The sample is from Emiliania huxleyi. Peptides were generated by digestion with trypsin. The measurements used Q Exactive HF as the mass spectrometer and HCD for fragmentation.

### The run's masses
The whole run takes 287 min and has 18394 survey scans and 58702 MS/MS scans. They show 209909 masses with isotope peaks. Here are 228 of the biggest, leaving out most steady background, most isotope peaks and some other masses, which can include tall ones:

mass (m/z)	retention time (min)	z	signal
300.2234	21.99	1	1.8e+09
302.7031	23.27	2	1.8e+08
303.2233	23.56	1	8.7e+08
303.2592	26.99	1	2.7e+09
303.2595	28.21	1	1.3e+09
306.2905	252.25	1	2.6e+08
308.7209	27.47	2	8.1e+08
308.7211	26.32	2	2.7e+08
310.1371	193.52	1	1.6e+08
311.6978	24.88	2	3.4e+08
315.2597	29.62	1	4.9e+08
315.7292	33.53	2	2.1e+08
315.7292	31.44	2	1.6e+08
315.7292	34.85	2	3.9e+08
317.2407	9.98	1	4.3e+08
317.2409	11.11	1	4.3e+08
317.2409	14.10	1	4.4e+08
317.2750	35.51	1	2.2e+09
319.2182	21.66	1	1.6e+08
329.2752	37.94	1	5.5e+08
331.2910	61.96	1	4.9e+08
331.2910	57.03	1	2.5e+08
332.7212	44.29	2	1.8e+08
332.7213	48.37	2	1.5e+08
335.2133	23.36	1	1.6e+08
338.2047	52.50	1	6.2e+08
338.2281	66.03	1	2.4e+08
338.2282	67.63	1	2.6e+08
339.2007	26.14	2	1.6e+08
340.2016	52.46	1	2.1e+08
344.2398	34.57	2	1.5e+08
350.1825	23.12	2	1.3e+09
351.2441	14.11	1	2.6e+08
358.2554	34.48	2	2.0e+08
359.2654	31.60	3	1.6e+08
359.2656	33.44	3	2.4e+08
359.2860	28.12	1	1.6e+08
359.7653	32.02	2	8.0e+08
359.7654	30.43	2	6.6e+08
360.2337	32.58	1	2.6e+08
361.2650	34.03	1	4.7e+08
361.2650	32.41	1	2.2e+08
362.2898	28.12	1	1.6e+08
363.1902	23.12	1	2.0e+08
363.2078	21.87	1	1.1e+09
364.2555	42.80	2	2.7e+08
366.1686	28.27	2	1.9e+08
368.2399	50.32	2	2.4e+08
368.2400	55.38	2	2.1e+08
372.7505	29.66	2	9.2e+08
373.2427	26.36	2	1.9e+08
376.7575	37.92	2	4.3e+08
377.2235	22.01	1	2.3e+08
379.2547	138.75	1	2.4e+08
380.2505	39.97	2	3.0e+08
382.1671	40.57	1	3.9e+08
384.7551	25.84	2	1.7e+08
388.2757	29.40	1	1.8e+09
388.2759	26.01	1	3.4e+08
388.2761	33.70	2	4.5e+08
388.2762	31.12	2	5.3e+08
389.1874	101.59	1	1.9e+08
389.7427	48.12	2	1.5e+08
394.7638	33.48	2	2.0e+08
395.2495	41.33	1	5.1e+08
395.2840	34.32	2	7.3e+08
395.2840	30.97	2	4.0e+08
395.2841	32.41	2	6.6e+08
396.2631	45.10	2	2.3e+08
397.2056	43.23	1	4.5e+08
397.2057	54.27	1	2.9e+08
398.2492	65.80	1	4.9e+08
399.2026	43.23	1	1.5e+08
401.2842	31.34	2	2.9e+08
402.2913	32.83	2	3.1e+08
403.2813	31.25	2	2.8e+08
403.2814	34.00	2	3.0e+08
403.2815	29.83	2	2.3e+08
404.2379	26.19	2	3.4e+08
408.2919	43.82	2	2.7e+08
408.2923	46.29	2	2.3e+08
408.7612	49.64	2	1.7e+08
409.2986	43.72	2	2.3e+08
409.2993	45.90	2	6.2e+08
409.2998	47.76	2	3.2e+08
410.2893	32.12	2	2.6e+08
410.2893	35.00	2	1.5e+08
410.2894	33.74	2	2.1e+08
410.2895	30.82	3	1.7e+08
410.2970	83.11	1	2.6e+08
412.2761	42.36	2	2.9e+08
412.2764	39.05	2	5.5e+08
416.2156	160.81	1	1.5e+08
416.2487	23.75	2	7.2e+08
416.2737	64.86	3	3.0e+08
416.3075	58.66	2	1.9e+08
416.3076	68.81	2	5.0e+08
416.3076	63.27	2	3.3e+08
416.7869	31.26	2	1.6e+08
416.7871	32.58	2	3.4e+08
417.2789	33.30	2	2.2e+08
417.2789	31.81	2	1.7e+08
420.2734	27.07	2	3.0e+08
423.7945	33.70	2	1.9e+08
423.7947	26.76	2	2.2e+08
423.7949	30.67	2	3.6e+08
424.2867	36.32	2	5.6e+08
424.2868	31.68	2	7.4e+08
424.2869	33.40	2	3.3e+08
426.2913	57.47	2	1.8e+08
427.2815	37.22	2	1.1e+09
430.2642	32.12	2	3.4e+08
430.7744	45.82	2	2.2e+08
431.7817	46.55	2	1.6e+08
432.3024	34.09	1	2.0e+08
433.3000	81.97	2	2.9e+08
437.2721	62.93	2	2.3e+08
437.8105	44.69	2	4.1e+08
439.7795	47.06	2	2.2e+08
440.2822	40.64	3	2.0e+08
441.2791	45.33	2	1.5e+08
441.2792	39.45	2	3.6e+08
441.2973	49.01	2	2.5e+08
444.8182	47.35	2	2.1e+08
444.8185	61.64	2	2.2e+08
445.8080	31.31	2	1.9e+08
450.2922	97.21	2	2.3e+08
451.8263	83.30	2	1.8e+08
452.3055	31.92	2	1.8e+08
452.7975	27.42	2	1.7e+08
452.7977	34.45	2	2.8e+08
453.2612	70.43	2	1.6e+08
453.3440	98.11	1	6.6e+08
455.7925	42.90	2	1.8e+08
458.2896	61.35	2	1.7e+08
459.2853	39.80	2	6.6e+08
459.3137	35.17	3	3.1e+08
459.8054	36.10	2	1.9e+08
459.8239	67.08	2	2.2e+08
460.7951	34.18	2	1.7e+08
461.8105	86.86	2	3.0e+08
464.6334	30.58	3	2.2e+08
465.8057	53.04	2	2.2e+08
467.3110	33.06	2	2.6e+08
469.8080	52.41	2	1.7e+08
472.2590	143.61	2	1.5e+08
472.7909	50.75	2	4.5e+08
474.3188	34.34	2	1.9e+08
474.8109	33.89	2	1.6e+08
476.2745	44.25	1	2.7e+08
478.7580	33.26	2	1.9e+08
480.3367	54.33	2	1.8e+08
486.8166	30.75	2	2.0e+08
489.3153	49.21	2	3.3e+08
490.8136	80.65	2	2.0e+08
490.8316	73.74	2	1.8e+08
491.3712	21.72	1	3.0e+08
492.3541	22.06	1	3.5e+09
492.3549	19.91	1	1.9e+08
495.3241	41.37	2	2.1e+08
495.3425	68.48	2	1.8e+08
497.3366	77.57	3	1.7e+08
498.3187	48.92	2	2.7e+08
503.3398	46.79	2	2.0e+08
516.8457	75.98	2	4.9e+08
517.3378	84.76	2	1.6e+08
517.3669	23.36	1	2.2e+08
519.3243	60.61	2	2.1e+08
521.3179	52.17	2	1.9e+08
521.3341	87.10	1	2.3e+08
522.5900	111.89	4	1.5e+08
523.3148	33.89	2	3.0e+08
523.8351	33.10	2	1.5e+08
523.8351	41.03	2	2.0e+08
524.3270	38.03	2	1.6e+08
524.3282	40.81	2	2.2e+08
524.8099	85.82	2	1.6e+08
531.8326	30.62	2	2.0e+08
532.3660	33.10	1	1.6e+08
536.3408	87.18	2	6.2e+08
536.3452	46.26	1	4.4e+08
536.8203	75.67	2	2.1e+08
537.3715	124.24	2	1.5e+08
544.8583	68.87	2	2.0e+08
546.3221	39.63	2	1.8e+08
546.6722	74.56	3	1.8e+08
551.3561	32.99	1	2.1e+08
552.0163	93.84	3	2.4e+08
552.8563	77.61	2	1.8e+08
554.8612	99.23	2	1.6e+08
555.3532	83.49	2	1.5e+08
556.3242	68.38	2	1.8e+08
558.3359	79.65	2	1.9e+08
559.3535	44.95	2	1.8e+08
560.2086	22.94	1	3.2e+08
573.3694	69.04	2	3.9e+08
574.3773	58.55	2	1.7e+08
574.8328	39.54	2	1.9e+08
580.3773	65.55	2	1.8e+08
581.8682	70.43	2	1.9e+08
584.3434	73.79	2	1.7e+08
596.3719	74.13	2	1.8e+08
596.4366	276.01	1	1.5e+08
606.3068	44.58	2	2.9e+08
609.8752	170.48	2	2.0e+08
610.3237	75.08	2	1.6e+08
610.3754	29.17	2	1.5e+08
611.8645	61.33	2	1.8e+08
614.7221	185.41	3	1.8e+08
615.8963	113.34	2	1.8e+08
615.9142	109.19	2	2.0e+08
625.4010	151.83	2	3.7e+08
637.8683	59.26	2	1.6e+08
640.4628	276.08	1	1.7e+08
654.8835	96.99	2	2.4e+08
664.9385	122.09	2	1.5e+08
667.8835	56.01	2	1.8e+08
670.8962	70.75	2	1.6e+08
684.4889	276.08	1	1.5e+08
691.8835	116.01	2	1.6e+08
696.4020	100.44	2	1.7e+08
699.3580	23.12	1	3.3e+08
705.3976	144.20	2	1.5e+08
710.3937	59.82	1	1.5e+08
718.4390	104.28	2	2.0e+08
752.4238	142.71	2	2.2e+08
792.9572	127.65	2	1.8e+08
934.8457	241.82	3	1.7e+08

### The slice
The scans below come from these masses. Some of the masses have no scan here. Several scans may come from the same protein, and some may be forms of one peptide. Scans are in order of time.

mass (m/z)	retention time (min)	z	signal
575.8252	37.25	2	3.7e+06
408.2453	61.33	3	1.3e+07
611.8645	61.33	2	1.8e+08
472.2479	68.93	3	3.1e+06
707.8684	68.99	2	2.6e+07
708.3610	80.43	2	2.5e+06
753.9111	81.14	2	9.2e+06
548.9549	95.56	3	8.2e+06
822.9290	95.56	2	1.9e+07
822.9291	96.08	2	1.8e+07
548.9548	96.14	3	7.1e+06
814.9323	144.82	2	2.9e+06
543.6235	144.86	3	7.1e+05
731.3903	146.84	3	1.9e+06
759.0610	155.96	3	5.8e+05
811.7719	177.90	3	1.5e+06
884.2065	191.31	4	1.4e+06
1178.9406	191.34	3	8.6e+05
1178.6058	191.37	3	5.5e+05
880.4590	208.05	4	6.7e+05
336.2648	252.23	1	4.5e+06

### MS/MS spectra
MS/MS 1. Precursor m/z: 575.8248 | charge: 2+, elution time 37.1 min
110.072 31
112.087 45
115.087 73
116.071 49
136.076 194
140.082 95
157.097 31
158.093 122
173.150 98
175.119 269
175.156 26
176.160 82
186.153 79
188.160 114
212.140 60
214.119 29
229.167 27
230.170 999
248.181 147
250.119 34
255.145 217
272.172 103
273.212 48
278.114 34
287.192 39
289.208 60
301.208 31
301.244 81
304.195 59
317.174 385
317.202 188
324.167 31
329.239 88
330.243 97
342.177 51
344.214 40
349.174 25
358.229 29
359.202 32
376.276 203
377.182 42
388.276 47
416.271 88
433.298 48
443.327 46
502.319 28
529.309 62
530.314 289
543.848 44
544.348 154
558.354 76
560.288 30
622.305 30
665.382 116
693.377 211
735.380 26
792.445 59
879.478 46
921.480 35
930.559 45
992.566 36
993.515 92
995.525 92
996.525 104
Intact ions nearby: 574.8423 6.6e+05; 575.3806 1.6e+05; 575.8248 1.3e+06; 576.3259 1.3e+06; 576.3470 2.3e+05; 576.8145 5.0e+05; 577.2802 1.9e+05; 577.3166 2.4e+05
Interpreted peaks: [(112.087, "imm. R-NH3"), (136.076, "imm. Y"), (158.093, "y1-NH3"), (175.119, "y1"), (230.170, "tag ion"), (255.145, "y2-NH3"), (272.172, "y2"), (289.208, "a1"), (317.202, "b1"), (342.177, "y3-NH3"), (359.202, "y3"), (377.182, "int. VNY"), (388.276, "a2"), (416.271, "b2"), (502.319, "a3"), (530.314, "b3"), (665.382, "a4"), (693.377, "b4"), (735.380, "y6"), (792.445, "b5"), (879.478, "b6")]
Ranked matches: {"(tmt)-SVNYVSPR": "near certain"}
From: Photosystem II CP43 reaction center protein (psbC, Q4G396)

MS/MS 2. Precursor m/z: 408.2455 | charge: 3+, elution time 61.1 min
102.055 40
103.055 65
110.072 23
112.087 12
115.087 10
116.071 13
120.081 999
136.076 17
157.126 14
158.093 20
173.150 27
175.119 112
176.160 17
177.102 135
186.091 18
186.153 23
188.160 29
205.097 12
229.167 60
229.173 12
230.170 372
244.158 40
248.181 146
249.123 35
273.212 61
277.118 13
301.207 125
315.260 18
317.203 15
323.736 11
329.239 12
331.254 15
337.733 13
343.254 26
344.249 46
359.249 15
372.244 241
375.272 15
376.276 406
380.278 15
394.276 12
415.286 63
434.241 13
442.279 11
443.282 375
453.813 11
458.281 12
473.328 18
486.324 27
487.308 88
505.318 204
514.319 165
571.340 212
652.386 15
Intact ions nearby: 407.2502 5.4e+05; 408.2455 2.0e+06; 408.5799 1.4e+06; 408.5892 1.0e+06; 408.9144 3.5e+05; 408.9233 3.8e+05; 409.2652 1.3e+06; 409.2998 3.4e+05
Interpreted peaks: [(102.055, "imm. E"), (120.081, "imm. F"), (177.102, "int. GF-CO"), (205.097, "int. GF"), (230.170, "tag ion"), (244.158, "y2-H2O++"), (249.123, "int. FE-CO"), (273.212, "a1"), (277.118, "int. FE"), (301.207, "b1"), (344.249, "a2"), (359.249, "y1-NH3"), (372.244, "b2"), (376.276, "y1"), (415.286, "a3"), (443.282, "b3"), (486.324, "a4"), (487.308, "y2-H2O"), (505.318, "y2"), (514.319, "b4"), (571.340, "b5"), (652.386, "y3")]
Ranked matches: {"(tmt)-AAAAGFEK(tmt)": "near certain"}
From: Photosystem II CP43 reaction center protein (psbC, Q4G396)

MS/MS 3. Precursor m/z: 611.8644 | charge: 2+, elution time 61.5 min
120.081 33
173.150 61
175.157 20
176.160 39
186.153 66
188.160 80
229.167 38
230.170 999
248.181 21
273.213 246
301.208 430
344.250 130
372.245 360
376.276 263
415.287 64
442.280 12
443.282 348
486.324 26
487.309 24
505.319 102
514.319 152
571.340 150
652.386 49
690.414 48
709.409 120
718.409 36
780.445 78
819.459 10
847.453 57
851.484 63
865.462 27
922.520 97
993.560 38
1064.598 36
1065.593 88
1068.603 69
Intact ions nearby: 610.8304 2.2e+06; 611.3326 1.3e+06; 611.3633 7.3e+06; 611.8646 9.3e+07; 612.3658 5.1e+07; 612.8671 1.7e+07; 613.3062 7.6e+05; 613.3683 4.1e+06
Same neutral mass as scan 2, in a different charge state and at about the same time. Recurring here: scan 2's b1, b2, b3, b4, b5, y1, y2 and y3.
Interpreted peaks: [(120.081, "imm. F"), (230.170, "tag ion"), (273.213, "a1"), (301.208, "b1"), (344.250, "a2"), (372.245, "b2"), (376.276, "y1"), (415.287, "a3"), (443.282, "b3"), (486.324, "a4"), (487.309, "y2-H2O"), (505.319, "y2"), (514.319, "b4"), (571.340, "b5"), (652.386, "y3"), (690.414, "a6"), (709.409, "y4"), (718.409, "b6"), (780.445, "y5"), (819.459, "a7"), (847.453, "b7"), (851.484, "y6"), (922.520, "y7")]
Ranked matches: {"(tmt)-AAAAGFEK(tmt)": "near certain"}
From: Photosystem II CP43 reaction center protein (psbC, Q4G396)

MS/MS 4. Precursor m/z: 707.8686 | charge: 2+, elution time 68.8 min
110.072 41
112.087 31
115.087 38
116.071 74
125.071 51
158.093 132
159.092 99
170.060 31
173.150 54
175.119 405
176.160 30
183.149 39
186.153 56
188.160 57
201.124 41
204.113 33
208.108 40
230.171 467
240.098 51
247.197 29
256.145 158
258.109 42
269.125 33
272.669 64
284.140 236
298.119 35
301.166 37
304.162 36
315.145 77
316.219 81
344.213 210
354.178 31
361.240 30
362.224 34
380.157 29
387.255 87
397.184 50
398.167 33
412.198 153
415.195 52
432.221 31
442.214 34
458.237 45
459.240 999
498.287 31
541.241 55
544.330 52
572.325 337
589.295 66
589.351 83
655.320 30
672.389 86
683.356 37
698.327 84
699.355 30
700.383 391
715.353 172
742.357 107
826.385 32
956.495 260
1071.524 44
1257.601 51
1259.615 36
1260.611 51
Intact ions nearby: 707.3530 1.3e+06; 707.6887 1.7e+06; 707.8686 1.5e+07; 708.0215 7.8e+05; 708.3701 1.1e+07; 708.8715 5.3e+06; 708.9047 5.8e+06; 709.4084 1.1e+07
Interpreted peaks: [(112.087, "imm. R-NH3"), (158.093, "y1-NH3"), (159.092, "imm. W"), (175.119, "y1"), (230.171, "tag ion"), (240.098, "int. QE-H2O"), (256.145, "int. PW-CO"), (258.109, "int. QE"), (284.140, "int. PW"), (304.162, "y2"), (315.145, "int. WQ"), (316.219, "a1"), (344.213, "b1"), (412.198, "int. QPW"), (415.195, "y3-NH3"), (432.221, "y3"), (442.214, "b2-NH3"), (459.240, "b2"), (541.241, "int. PWQE"), (544.330, "a3"), (572.325, "b3"), (672.389, "a4"), (683.356, "b4-NH3"), (698.327, "y5-NH3"), (699.355, "precursor-NH3++"), (700.383, "b4"), (715.353, "y5"), (826.385, "y6-NH3"), (956.495, "y7"), (1071.524, "y8")]
Ranked matches: {"(tmt)-NDIQPWQER": "near certain"}
From: Photosystem II CP43 reaction center protein (psbC, Q4G396)

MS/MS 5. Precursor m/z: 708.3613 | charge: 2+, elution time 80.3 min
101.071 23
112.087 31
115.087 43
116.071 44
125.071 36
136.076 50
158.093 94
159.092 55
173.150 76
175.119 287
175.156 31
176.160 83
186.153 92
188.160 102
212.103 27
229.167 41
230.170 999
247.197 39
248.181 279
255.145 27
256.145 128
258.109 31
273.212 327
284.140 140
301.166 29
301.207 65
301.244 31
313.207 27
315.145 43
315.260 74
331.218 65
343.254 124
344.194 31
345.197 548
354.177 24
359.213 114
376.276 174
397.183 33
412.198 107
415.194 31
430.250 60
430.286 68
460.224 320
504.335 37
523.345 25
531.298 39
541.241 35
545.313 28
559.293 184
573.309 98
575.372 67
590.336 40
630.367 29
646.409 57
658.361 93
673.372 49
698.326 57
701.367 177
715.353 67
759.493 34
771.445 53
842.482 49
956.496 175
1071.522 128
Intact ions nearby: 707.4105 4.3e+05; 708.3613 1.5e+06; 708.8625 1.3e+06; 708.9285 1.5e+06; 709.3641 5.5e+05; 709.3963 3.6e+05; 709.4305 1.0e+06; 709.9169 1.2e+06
Relative to scan 4, the neutral mass is about 0.99 Da heavier. Recurring here: that scan's y1, y5, y7 and y8. Moved by the same mass: that scan's b1 to 345.197, b2 to 460.224, b3 to 573.309, b4 to 701.367.
Interpreted peaks: [(101.071, "imm. Q"), (112.087, "imm. R-NH3"), (158.093, "y1-NH3"), (159.092, "imm. W"), (175.119, "y1"), (230.170, "tag ion"), (345.197, "b1"), (412.198, "int. QPW"), (415.194, "y3-NH3"), (460.224, "b2"), (541.241, "int. PWQE"), (545.313, "a3"), (573.309, "b3"), (673.372, "a4"), (698.326, "y5-NH3"), (701.367, "b4"), (715.353, "y5"), (956.496, "y7"), (1071.522, "y8")]
Ranked matches: {"(tmt)-N(deam)DIQPWQER": "near certain"}
From: Photosystem II CP43 reaction center protein (psbC, Q4G396)

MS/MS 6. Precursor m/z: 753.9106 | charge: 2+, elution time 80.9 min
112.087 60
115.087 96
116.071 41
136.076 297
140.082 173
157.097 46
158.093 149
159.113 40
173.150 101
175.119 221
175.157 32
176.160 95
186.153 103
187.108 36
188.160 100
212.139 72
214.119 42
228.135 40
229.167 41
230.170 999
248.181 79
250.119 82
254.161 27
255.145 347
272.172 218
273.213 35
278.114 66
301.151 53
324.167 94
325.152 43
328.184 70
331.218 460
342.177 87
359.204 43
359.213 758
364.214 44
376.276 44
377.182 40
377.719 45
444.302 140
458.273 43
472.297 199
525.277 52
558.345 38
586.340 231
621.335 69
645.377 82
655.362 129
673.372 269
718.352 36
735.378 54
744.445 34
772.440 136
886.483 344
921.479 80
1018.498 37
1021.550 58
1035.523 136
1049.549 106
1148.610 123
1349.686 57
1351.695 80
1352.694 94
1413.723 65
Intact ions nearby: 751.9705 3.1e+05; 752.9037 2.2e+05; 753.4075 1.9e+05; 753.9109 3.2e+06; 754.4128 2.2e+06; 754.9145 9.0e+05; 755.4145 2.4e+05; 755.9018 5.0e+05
Compared with scan 1, this peptide measures about 356.17 Da heavier. Recurring here: that scan's y1, y2, y3 and y6. Moved by the same mass: that scan's b1 to 673.372 (b4 here), b2 to 772.440 (b5 here), b3 to 886.483 (b6 here), b4 to 1049.549 (b7 here), b5 to 1148.610 (b8 here).
Interpreted peaks: [(112.087, "imm. R-NH3"), (136.076, "imm. Y"), (158.093, "y1-NH3"), (159.113, "int. SV-CO"), (175.119, "y1"), (187.108, "int. SV"), (214.119, "int. VN"), (228.135, "int. IN"), (230.170, "tag ion"), (250.119, "int. NY-CO"), (254.161, "y2-H2O"), (255.145, "y2-NH3"), (272.172, "y2"), (278.114, "int. NY"), (301.151, "int. NSV"), (331.218, "a1"), (342.177, "y3-NH3"), (359.204, "y3"), (359.213, "b1"), (377.182, "int. VNY"), (444.302, "a2"), (458.273, "y4"), (472.297, "b2"), (558.345, "a3"), (586.340, "b3"), (621.335, "y5"), (645.377, "a4"), (655.362, "b4-H2O"), (673.372, "b4"), (718.352, "y6-NH3"), (735.378, "y6"), (744.445, "a5"), (772.440, "b5"), (886.483, "b6"), (921.479, "y8"), (1018.498, "y9-NH3"), (1021.550, "a7"), (1035.523, "y9"), (1049.549, "b7"), (1148.610, "b8")]
Ranked matches: {"(tmt)-EINSVNYVSPR": "near certain"}
From: Photosystem II CP43 reaction center protein (psbC, Q4G396)

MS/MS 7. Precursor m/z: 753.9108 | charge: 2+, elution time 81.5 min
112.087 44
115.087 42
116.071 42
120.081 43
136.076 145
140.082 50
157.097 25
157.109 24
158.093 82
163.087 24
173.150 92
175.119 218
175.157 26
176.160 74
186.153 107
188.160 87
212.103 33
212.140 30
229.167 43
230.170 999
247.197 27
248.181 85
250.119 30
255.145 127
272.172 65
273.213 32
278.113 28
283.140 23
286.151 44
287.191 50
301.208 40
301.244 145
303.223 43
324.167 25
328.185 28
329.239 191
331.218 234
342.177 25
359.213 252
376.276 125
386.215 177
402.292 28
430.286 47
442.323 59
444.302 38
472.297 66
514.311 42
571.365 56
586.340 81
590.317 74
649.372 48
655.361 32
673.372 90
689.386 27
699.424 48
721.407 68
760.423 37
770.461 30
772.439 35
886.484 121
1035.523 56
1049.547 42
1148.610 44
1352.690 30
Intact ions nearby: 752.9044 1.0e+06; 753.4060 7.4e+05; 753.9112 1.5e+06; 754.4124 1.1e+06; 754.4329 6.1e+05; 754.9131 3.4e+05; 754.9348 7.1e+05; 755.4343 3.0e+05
Same precursor as scan 6. The peaks in common include that scan's b4, b5, b6, b7, b8, y1, y2 and y9.
Interpreted peaks: [(112.087, "imm. R-NH3"), (136.076, "imm. Y"), (157.109, "y1-H2O"), (158.093, "y1-NH3"), (175.119, "y1"), (230.170, "tag ion"), (255.145, "y2-NH3"), (272.172, "y2"), (331.218, "a1"), (342.177, "y3-NH3"), (359.213, "b1"), (444.302, "a2"), (472.297, "b2"), (586.340, "b3"), (655.361, "b4-H2O"), (673.372, "b4"), (772.439, "b5"), (886.484, "b6"), (1035.523, "y9"), (1049.547, "b7"), (1148.610, "b8")]
Ranked matches: {"(tmt)-EINSVNYVSPR": "near certain"}
From: Photosystem II CP43 reaction center protein (psbC, Q4G396)

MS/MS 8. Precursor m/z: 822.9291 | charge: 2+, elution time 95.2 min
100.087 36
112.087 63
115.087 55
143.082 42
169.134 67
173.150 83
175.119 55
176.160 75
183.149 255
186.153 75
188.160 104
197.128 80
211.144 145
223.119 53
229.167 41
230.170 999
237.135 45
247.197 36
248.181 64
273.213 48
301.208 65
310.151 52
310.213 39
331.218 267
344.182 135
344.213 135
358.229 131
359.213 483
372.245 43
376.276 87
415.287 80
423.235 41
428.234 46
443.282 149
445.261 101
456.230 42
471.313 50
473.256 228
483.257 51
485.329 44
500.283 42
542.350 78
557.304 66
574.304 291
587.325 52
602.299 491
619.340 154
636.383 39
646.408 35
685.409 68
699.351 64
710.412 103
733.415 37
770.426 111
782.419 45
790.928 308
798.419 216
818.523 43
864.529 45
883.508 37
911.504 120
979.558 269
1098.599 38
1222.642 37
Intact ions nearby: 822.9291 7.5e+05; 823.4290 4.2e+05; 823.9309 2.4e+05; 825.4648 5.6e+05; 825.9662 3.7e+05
Interpreted peaks: [(112.087, "imm. R-NH3"), (230.170, "tag ion"), (310.213, "int. PVL"), (331.218, "a1"), (344.182, "y3"), (359.213, "b1"), (445.261, "a2"), (456.230, "b2-NH3"), (473.256, "b2"), (483.257, "y4-NH3"), (500.283, "y4"), (574.304, "a3"), (602.299, "b3"), (699.351, "b4"), (770.426, "a5"), (790.928, "precursor-CH4SO++"), (798.419, "b5"), (883.508, "a6"), (911.504, "b6"), (979.558, "y9-CH4SO"), (1222.642, "y11-CH4SO")]
Ranked matches: {"(tmt)-ENEPVLSM(ox)RPLD": "near certain"}
From: Photosystem II CP43 reaction center protein (psbC, Q4G396)

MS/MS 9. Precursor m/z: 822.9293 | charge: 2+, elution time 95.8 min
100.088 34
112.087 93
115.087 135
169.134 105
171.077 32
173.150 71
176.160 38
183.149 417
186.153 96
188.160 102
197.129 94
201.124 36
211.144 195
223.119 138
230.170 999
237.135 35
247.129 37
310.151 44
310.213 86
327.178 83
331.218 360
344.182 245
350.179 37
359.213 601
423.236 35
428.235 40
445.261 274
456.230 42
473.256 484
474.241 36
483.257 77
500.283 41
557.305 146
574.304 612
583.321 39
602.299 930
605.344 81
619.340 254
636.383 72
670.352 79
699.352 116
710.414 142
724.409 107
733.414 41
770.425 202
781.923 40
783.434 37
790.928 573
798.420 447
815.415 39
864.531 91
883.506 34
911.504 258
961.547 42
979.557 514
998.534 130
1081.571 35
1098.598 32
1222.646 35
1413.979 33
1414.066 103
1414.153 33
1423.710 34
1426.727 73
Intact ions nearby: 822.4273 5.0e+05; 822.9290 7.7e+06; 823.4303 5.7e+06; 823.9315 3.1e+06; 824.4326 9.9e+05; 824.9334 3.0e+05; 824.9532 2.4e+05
Same precursor as scan 8. Shared peaks include that scan's b1, b2, b3, b4, b5, b6, y3 and y4.
Interpreted peaks: [(112.087, "imm. R-NH3"), (169.134, "int. PV-CO"), (183.149, "int. PL-CO"), (197.129, "int. PV"), (201.124, "int. LS"), (211.144, "int. PL"), (230.170, "tag ion"), (247.129, "y2"), (310.213, "int. PVL"), (331.218, "a1"), (344.182, "y3"), (359.213, "b1"), (445.261, "a2"), (456.230, "b2-NH3"), (473.256, "b2"), (483.257, "y4-NH3"), (500.283, "y4"), (574.304, "a3"), (583.321, "y5-CH4SO"), (602.299, "b3"), (670.352, "y6-CH4SO"), (699.352, "b4"), (770.425, "a5"), (783.434, "y7-CH4SO"), (790.928, "precursor-CH4SO++"), (798.420, "b5"), (883.506, "a6"), (911.504, "b6"), (979.557, "y9-CH4SO"), (998.534, "b7"), (1081.571, "b8-CH4SO"), (1222.646, "y11-CH4SO")]
Ranked matches: {"(tmt)-ENEPVLSM(ox)RPLD": "near certain"}
From: Photosystem II CP43 reaction center protein (psbC, Q4G396)

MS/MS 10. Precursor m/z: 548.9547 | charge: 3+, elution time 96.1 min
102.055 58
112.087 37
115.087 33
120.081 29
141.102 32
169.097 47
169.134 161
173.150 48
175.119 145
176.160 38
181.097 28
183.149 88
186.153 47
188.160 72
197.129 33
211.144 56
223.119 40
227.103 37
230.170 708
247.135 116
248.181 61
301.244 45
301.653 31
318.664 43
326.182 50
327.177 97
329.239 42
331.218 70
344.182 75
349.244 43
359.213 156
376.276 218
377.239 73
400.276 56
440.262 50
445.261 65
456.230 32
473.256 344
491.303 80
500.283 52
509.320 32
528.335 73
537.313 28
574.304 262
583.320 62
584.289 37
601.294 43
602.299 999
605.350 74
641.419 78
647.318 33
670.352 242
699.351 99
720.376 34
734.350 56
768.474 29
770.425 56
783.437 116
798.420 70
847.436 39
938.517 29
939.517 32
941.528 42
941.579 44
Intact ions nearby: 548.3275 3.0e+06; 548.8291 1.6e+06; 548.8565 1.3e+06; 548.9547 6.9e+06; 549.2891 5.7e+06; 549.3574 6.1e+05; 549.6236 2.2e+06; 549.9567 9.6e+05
The same neutral mass as scan 8, in a different charge state. Recurring here: scan 8's b1, b2, b3, b4, b5, y3 and y4.
Interpreted peaks: [(102.055, "imm. E"), (112.087, "imm. R-NH3"), (230.170, "tag ion"), (331.218, "a1"), (344.182, "y3"), (359.213, "b1"), (445.261, "a2"), (456.230, "b2-NH3"), (473.256, "b2"), (500.283, "y4"), (574.304, "a3"), (583.320, "y5-CH4SO"), (584.289, "b3-H2O"), (602.299, "b3"), (647.318, "y5"), (670.352, "y6-CH4SO"), (699.351, "b4"), (734.350, "y6"), (770.425, "a5"), (783.437, "y7-CH4SO"), (798.420, "b5"), (847.436, "y7")]
Ranked matches: {"(tmt)-ENEPVLSM(ox)RPLD": "near certain"}
From: Photosystem II CP43 reaction center protein (psbC, Q4G396)

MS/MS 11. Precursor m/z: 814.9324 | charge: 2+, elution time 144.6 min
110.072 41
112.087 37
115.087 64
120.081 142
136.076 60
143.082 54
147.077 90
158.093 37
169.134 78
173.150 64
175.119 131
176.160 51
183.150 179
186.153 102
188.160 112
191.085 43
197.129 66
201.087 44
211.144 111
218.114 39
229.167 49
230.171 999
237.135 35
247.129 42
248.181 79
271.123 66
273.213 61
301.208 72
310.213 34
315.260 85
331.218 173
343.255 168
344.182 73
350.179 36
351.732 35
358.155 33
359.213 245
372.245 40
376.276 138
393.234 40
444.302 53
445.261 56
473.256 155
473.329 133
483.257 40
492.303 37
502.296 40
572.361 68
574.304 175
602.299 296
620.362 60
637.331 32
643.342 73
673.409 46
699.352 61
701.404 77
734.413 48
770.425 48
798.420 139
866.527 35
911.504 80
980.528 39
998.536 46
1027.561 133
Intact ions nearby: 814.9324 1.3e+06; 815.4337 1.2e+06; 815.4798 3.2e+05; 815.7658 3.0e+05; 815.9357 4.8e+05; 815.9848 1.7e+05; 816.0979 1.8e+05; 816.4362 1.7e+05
Relative to scan 10, the neutral mass is about 15.99 Da lighter. The peaks in common include scan 10's b1, b2, b3, b4, b5 and y3.
Interpreted peaks: [(112.087, "imm. R-NH3"), (230.171, "tag ion"), (247.129, "y2"), (310.213, "int. PVL"), (331.218, "a1"), (344.182, "y3"), (359.213, "b1"), (445.261, "a2"), (473.256, "b2"), (483.257, "y4-NH3"), (574.304, "a3"), (602.299, "b3"), (643.342, "b9++"), (699.352, "b4"), (770.425, "a5"), (798.420, "b5"), (911.504, "b6"), (980.528, "b7-H2O"), (998.536, "b7"), (1027.561, "y9")]
Ranked matches: {"(tmt)-ENEPVLSMRPLD": "near certain"}
From: Photosystem II CP43 reaction center protein (psbC, Q4G396)

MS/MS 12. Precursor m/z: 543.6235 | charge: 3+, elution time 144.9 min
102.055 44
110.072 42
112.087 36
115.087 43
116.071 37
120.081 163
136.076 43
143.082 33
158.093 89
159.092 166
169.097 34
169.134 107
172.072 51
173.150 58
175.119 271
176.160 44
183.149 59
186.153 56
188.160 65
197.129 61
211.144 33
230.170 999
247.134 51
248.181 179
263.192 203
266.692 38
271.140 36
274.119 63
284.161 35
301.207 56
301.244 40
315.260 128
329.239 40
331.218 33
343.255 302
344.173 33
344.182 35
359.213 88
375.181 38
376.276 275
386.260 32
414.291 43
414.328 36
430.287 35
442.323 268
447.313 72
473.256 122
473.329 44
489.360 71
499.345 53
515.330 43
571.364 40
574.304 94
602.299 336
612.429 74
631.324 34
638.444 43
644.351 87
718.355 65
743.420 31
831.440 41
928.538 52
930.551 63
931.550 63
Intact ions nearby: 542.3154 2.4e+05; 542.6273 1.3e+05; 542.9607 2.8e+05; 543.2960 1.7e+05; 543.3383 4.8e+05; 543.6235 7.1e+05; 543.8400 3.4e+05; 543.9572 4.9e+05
Same neutral mass as scan 11, at another charge and at about the same time. Recurring here: that scan's b1, b2, b3 and y3.
Interpreted peaks: [(102.055, "imm. E"), (112.087, "imm. R-NH3"), (230.170, "tag ion"), (331.218, "a1"), (344.182, "y3"), (359.213, "b1"), (473.256, "b2"), (574.304, "a3"), (602.299, "b3"), (631.324, "y5"), (718.355, "y6"), (831.440, "y7")]
Ranked matches: {"(tmt)-ENEPVLSMRPLD": "very likely"}
From: Photosystem II CP43 reaction center protein (psbC, Q4G396)

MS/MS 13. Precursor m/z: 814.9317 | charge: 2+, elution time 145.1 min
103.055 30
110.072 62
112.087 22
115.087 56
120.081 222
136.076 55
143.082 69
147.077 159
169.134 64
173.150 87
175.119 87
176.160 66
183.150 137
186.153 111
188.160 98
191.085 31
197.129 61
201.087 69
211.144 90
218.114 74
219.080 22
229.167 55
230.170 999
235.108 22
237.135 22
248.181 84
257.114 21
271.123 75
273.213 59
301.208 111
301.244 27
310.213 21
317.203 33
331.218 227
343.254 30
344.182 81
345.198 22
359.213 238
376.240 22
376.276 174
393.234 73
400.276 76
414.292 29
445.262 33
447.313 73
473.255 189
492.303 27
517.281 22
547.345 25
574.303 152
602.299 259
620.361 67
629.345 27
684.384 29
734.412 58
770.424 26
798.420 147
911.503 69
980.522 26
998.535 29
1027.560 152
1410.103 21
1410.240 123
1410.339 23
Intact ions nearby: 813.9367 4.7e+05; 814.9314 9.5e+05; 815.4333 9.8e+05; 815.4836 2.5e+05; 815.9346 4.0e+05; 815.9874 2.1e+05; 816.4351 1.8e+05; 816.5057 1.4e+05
The same neutral mass as scan 12, in a different charge state and at about the same time. Shared peaks include scan 12's b1, b2, b3 and y3.
Interpreted peaks: [(112.087, "imm. R-NH3"), (230.170, "tag ion"), (310.213, "int. PVL"), (331.218, "a1"), (344.182, "y3"), (359.213, "b1"), (445.262, "a2"), (473.255, "b2"), (574.303, "a3"), (602.299, "b3"), (684.384, "int. PVLSMR"), (770.424, "a5"), (798.420, "b5"), (911.503, "b6"), (980.522, "b7-H2O"), (998.535, "b7"), (1027.560, "y9")]
Ranked matches: {"(tmt)-ENEPVLSMRPLD": "near certain"}
From: Photosystem II CP43 reaction center protein (psbC, Q4G396)

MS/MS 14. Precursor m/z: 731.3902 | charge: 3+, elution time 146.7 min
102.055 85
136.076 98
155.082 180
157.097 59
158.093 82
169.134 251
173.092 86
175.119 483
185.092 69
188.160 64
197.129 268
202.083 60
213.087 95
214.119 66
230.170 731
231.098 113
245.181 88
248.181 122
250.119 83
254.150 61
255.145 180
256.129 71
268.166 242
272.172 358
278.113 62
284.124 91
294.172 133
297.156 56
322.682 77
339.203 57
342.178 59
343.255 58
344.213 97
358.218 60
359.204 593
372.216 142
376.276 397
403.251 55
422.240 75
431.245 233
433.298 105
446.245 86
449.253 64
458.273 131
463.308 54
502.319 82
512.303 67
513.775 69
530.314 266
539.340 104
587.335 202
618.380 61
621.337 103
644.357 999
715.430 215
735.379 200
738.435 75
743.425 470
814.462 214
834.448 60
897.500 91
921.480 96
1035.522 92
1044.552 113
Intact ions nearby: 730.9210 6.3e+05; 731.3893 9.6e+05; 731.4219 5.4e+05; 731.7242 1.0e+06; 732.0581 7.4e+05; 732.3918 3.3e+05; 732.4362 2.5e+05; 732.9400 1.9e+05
Compared with scan 7, the neutral mass is about 685.34 Da heavier. The peaks in common include that scan's y1, y2 and y9. Shifted by that mass: that scan's b1 to 1044.552 (b9 here).
Interpreted peaks: [(102.055, "imm. E"), (136.076, "imm. Y"), (155.082, "int. AT-H2O"), (157.097, "int. VG"), (158.093, "y1-NH3"), (173.092, "int. AT"), (175.119, "y1"), (185.092, "int. SP"), (202.083, "int. NS"), (213.087, "int. TE-H2O"), (214.119, "int. VN"), (230.170, "tag ion"), (231.098, "int. TE"), (250.119, "int. NY-CO"), (255.145, "y2-NH3"), (272.172, "y2"), (278.113, "int. NY"), (342.178, "y3-NH3"), (344.213, "b1"), (359.204, "y3"), (403.251, "a2"), (431.245, "b2"), (458.273, "y4"), (502.319, "a3"), (512.303, "b3-H2O"), (530.314, "b3"), (587.335, "b4"), (621.337, "y5"), (644.357, "b5"), (715.430, "a6"), (735.379, "y6"), (743.425, "b6"), (814.462, "b7"), (834.448, "y7"), (897.500, "b8-H2O"), (921.480, "y8"), (1035.522, "y9"), (1044.552, "b9")]
Ranked matches: {"(tmt)-NSVGGVATEINSVNYVSPR": "near certain"}
From: Photosystem II CP43 reaction center protein (psbC, Q4G396)

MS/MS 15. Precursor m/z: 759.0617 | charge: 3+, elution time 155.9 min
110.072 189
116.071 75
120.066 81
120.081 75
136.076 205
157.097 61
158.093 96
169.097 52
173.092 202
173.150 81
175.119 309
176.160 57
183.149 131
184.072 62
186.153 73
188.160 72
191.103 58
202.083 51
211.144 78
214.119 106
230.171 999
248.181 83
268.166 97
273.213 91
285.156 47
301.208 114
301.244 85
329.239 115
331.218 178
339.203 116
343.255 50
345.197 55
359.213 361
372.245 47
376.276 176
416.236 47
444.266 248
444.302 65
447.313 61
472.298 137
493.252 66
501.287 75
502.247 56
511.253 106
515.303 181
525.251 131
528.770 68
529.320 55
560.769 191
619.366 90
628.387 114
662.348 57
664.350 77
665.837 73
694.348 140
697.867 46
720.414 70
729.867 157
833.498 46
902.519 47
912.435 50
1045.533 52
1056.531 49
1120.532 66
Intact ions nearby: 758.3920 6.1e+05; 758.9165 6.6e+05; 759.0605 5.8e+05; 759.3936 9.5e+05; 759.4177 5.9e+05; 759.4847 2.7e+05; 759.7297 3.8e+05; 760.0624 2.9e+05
Interpreted peaks: [(110.072, "imm. H"), (120.066, "y1"), (136.076, "imm. Y"), (173.092, "y2-H2O"), (191.103, "y2"), (214.119, "int. VGG"), (230.171, "tag ion"), (268.166, "int. PLG"), (273.213, "a1"), (285.156, "int. GGVA"), (301.208, "b1"), (339.203, "int. APLG"), (372.245, "b2"), (501.287, "b3"), (525.251, "b7++"), (560.769, "b8++"), (664.350, "b4"), (665.837, "b10++"), (694.348, "b11++"), (729.867, "b12++"), (912.435, "b6"), (1056.531, "b8-CH4SO"), (1120.532, "b8")]
Ranked matches: {"(tmt)-AAEYM(ox)THAPLGALNSVGGVAT": "near certain"}
From: Photosystem II CP43 reaction center protein (psbC, Q4G396)

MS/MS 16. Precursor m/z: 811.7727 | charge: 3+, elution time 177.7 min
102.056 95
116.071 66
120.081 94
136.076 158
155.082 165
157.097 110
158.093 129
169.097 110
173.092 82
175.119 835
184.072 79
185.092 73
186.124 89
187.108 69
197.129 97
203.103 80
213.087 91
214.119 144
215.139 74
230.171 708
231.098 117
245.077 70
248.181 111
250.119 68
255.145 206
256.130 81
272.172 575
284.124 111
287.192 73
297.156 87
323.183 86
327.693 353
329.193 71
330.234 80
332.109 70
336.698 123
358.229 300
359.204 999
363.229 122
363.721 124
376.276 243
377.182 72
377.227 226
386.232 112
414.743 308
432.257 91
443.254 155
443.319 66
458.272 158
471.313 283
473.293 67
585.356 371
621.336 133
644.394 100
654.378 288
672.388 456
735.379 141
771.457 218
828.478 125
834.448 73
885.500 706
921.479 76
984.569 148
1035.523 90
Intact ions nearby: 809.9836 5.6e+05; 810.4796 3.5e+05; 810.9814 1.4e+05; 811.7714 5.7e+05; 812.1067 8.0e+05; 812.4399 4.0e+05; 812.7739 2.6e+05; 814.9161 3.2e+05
Relative to scan 14, the neutral mass is about 241.15 Da heavier. Shared peaks include scan 14's y2, y3, y4, y5, y6, y7, y8 and y9. Shifted by that mass: that scan's b1 to 585.356 (b4 here), b2 to 672.388 (b5 here), b3 to 771.457 (b6 here), b4 to 828.478 (b7 here), b5 to 885.500 (b8 here).
Interpreted peaks: [(102.056, "imm. E"), (136.076, "imm. Y"), (155.082, "int. AT-H2O"), (157.097, "int. VG"), (158.093, "y1-NH3"), (169.097, "int. SV-H2O"), (173.092, "int. AT"), (175.119, "y1"), (185.092, "int. SP"), (186.124, "int. VN-CO"), (187.108, "int. SV"), (203.103, "int. TE-CO"), (213.087, "int. TE-H2O"), (214.119, "int. VN"), (230.171, "tag ion"), (231.098, "int. TE"), (255.145, "y2-NH3"), (272.172, "y2"), (287.192, "b1"), (330.234, "a2"), (358.229, "b2"), (359.204, "y3"), (377.182, "int. VNY"), (443.319, "a3"), (458.272, "y4"), (471.313, "b3"), (585.356, "b4"), (621.336, "y5"), (644.394, "a5"), (654.378, "b5-H2O"), (672.388, "b5"), (735.379, "y6"), (771.457, "b6"), (828.478, "b7"), (834.448, "y7"), (885.500, "b8"), (921.479, "y8"), (984.569, "b9"), (1035.523, "y9")]
Ranked matches: {"(tmt)-GALNSVGGVATEINSVNYVSPR": "near certain"}
From: Photosystem II CP43 reaction center protein (psbC, Q4G396)

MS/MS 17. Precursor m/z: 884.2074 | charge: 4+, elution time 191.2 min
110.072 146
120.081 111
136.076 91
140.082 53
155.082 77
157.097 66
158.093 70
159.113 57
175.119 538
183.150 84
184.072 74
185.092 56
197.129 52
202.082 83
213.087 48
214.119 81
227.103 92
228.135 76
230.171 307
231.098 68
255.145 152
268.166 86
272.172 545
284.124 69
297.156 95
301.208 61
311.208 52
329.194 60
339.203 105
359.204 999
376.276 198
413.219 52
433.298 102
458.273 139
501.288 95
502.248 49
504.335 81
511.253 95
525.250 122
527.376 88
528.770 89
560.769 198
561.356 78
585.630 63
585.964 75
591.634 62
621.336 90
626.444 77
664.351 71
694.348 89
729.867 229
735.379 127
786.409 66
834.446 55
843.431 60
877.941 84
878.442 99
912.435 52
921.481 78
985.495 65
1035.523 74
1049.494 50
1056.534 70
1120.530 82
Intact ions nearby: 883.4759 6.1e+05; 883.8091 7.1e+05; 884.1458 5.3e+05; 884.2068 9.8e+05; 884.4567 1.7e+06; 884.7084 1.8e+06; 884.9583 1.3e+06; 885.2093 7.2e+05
Relative to scan 15, this peptide measures about 1258.64 Da heavier. Shared peaks include that scan's b3, b4, b6, b7++, b8, b8++, b11++ and b12++.
Interpreted peaks: [(110.072, "imm. H"), (136.076, "imm. Y"), (157.097, "int. VG"), (158.093, "y1-NH3"), (175.119, "y1"), (184.072, "int. NS-H2O"), (185.092, "int. SP"), (202.082, "int. NS"), (213.087, "int. TE-H2O"), (214.119, "int. VN"), (228.135, "int. LN"), (230.171, "tag ion"), (231.098, "int. TE"), (255.145, "y2-NH3"), (268.166, "int. PLG"), (272.172, "y2"), (301.208, "b1"), (339.203, "int. APLG"), (359.204, "y3"), (458.273, "y4"), (501.288, "b3"), (525.250, "b7++"), (560.769, "b8++"), (621.336, "y5"), (664.351, "b4"), (694.348, "b11++"), (729.867, "b12++"), (735.379, "y6"), (786.409, "b13++"), (834.446, "y7"), (843.431, "b14++"), (877.941, "b15-H2O++"), (878.442, "b15-NH3++"), (912.435, "b6"), (921.481, "y8"), (985.495, "b7-CH4SO"), (1035.523, "y9"), (1049.494, "b7"), (1056.534, "b8-CH4SO"), (1120.530, "b8")]
Ranked matches: {"(tmt)-AAEYM(ox)THAPLGALNSVGGVATEINSVNYVSPR": "near certain"}
From: Photosystem II CP43 reaction center protein (psbC, Q4G396)

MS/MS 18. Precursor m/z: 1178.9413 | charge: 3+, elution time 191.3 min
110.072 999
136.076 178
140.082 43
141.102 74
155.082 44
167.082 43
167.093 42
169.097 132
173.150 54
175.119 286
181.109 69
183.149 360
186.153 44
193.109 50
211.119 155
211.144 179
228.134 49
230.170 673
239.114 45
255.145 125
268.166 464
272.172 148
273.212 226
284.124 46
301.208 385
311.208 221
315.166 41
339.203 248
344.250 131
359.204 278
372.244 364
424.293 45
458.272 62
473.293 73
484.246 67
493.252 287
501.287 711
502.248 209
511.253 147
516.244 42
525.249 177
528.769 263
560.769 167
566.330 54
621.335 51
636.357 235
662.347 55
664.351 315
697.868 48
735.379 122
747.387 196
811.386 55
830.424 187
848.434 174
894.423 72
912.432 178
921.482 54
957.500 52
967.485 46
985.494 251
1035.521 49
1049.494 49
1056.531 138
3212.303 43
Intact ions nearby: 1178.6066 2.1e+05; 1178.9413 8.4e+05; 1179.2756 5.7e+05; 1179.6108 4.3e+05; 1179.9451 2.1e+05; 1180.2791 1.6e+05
Interpreted peaks: [(110.072, "imm. H"), (136.076, "imm. Y"), (141.102, "int. AP-CO"), (169.097, "int. AP"), (175.119, "y1"), (183.149, "int. PL-CO"), (211.119, "int. TH-CO"), (211.144, "int. PL"), (228.134, "int. LN"), (230.170, "tag ion"), (239.114, "int. TH"), (255.145, "y2-NH3"), (268.166, "int. PLG"), (272.172, "y2"), (273.212, "a1"), (301.208, "b1"), (315.166, "int. LNS"), (339.203, "int. APLG"), (344.250, "a2"), (359.204, "y3"), (372.244, "b2"), (458.272, "y4"), (473.293, "a3"), (501.287, "b3"), (516.244, "b7-H2O++"), (525.249, "b7++"), (560.769, "b8++"), (566.330, "int. PLGALN"), (621.335, "y5"), (636.357, "a4"), (664.351, "b4"), (735.379, "y6"), (747.387, "b5-CH4SO"), (811.386, "b5"), (848.434, "b6-CH4SO"), (894.423, "b6-H2O"), (912.432, "b6"), (921.482, "y8"), (985.494, "b7-CH4SO"), (1035.521, "y9"), (1049.494, "b7"), (1056.531, "b8-CH4SO")]
Ranked matches: {"(tmt)-AAEYM(ox)THAPLGALNSVGGVATEINSVNYVSPR with an M+1 precursor": "near certain"}
From: Photosystem II CP43 reaction center protein (psbC, Q4G396)

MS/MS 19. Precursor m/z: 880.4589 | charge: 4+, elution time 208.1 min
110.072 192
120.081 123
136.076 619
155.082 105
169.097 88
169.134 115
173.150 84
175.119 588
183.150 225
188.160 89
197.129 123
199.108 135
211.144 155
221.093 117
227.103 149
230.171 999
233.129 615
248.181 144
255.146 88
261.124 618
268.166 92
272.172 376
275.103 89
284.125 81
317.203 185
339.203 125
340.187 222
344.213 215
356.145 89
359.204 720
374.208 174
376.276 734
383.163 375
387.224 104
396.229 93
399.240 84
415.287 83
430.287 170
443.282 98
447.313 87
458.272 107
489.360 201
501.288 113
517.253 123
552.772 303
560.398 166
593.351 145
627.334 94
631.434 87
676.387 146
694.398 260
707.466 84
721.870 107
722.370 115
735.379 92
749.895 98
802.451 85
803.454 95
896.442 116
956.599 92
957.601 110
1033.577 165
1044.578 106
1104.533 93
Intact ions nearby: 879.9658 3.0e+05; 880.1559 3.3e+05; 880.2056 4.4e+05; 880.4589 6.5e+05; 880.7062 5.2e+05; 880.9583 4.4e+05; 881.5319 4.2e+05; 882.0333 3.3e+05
Interpreted peaks: [(110.072, "imm. H"), (136.076, "imm. Y"), (175.119, "y1"), (230.171, "tag ion"), (255.146, "y2-NH3"), (268.166, "int. PLG"), (272.172, "y2"), (339.203, "int. APLG"), (359.204, "y3"), (458.272, "y4"), (501.288, "b3"), (517.253, "b7++"), (552.772, "b8++"), (721.870, "b12++"), (722.370, "b12++ isotope"), (735.379, "y6"), (896.442, "b6"), (1104.533, "b8")]
Ranked matches: {"(tmt)-AAEYMTHAPLGALNSVGGVATEINSVNYVSPR with an M+1 precursor": "very likely"}
From: Photosystem II CP43 reaction center protein (psbC, Q4G396)

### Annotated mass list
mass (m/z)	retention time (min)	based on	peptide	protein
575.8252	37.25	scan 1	(tmt)-SVNYVSPR	psbC
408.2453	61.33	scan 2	(tmt)-AAAAGFEK(tmt)	psbC
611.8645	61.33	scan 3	(tmt)-AAAAGFEK(tmt)	psbC
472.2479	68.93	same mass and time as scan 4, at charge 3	(tmt)-NDIQPWQER	psbC
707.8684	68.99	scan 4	(tmt)-NDIQPWQER	psbC
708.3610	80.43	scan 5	(tmt)-N(deam)DIQPWQER	psbC
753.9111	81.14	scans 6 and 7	(tmt)-EINSVNYVSPR	psbC
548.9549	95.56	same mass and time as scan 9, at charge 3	(tmt)-ENEPVLSM(ox)RPLD	psbC
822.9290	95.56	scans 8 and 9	(tmt)-ENEPVLSM(ox)RPLD	psbC
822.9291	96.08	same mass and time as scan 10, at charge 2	(tmt)-ENEPVLSM(ox)RPLD	psbC
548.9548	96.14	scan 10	(tmt)-ENEPVLSM(ox)RPLD	psbC
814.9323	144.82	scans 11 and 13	(tmt)-ENEPVLSMRPLD	psbC
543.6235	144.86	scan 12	(tmt)-ENEPVLSMRPLD	psbC
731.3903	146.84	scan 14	(tmt)-NSVGGVATEINSVNYVSPR	psbC
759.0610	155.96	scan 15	(tmt)-AAEYM(ox)THAPLGALNSVGGVAT	psbC
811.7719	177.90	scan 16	(tmt)-GALNSVGGVATEINSVNYVSPR	psbC
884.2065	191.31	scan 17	(tmt)-AAEYM(ox)THAPLGALNSVGGVATEINSVNYVSPR	psbC
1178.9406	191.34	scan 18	(tmt)-AAEYM(ox)THAPLGALNSVGGVATEINSVNYVSPR with an M+1 precursor	psbC
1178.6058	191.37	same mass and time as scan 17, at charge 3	(tmt)-AAEYM(ox)THAPLGALNSVGGVATEINSVNYVSPR	psbC
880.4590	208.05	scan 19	(tmt)-AAEYMTHAPLGALNSVGGVATEINSVNYVSPR with an M+1 precursor	psbC
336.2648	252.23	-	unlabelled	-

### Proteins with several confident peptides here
- Scans 1, 2, 3, 4, 5, 6, 7, 8, 9, 10, 11, 12, 13, 14, 15, 16, 17, 18 and 19: 9 peptides of Photosystem II CP43 reaction center protein (psbC, Q4G396). These scans cover residues 380-388, 390-421, 448-455 and 460-471 of its 471 residues.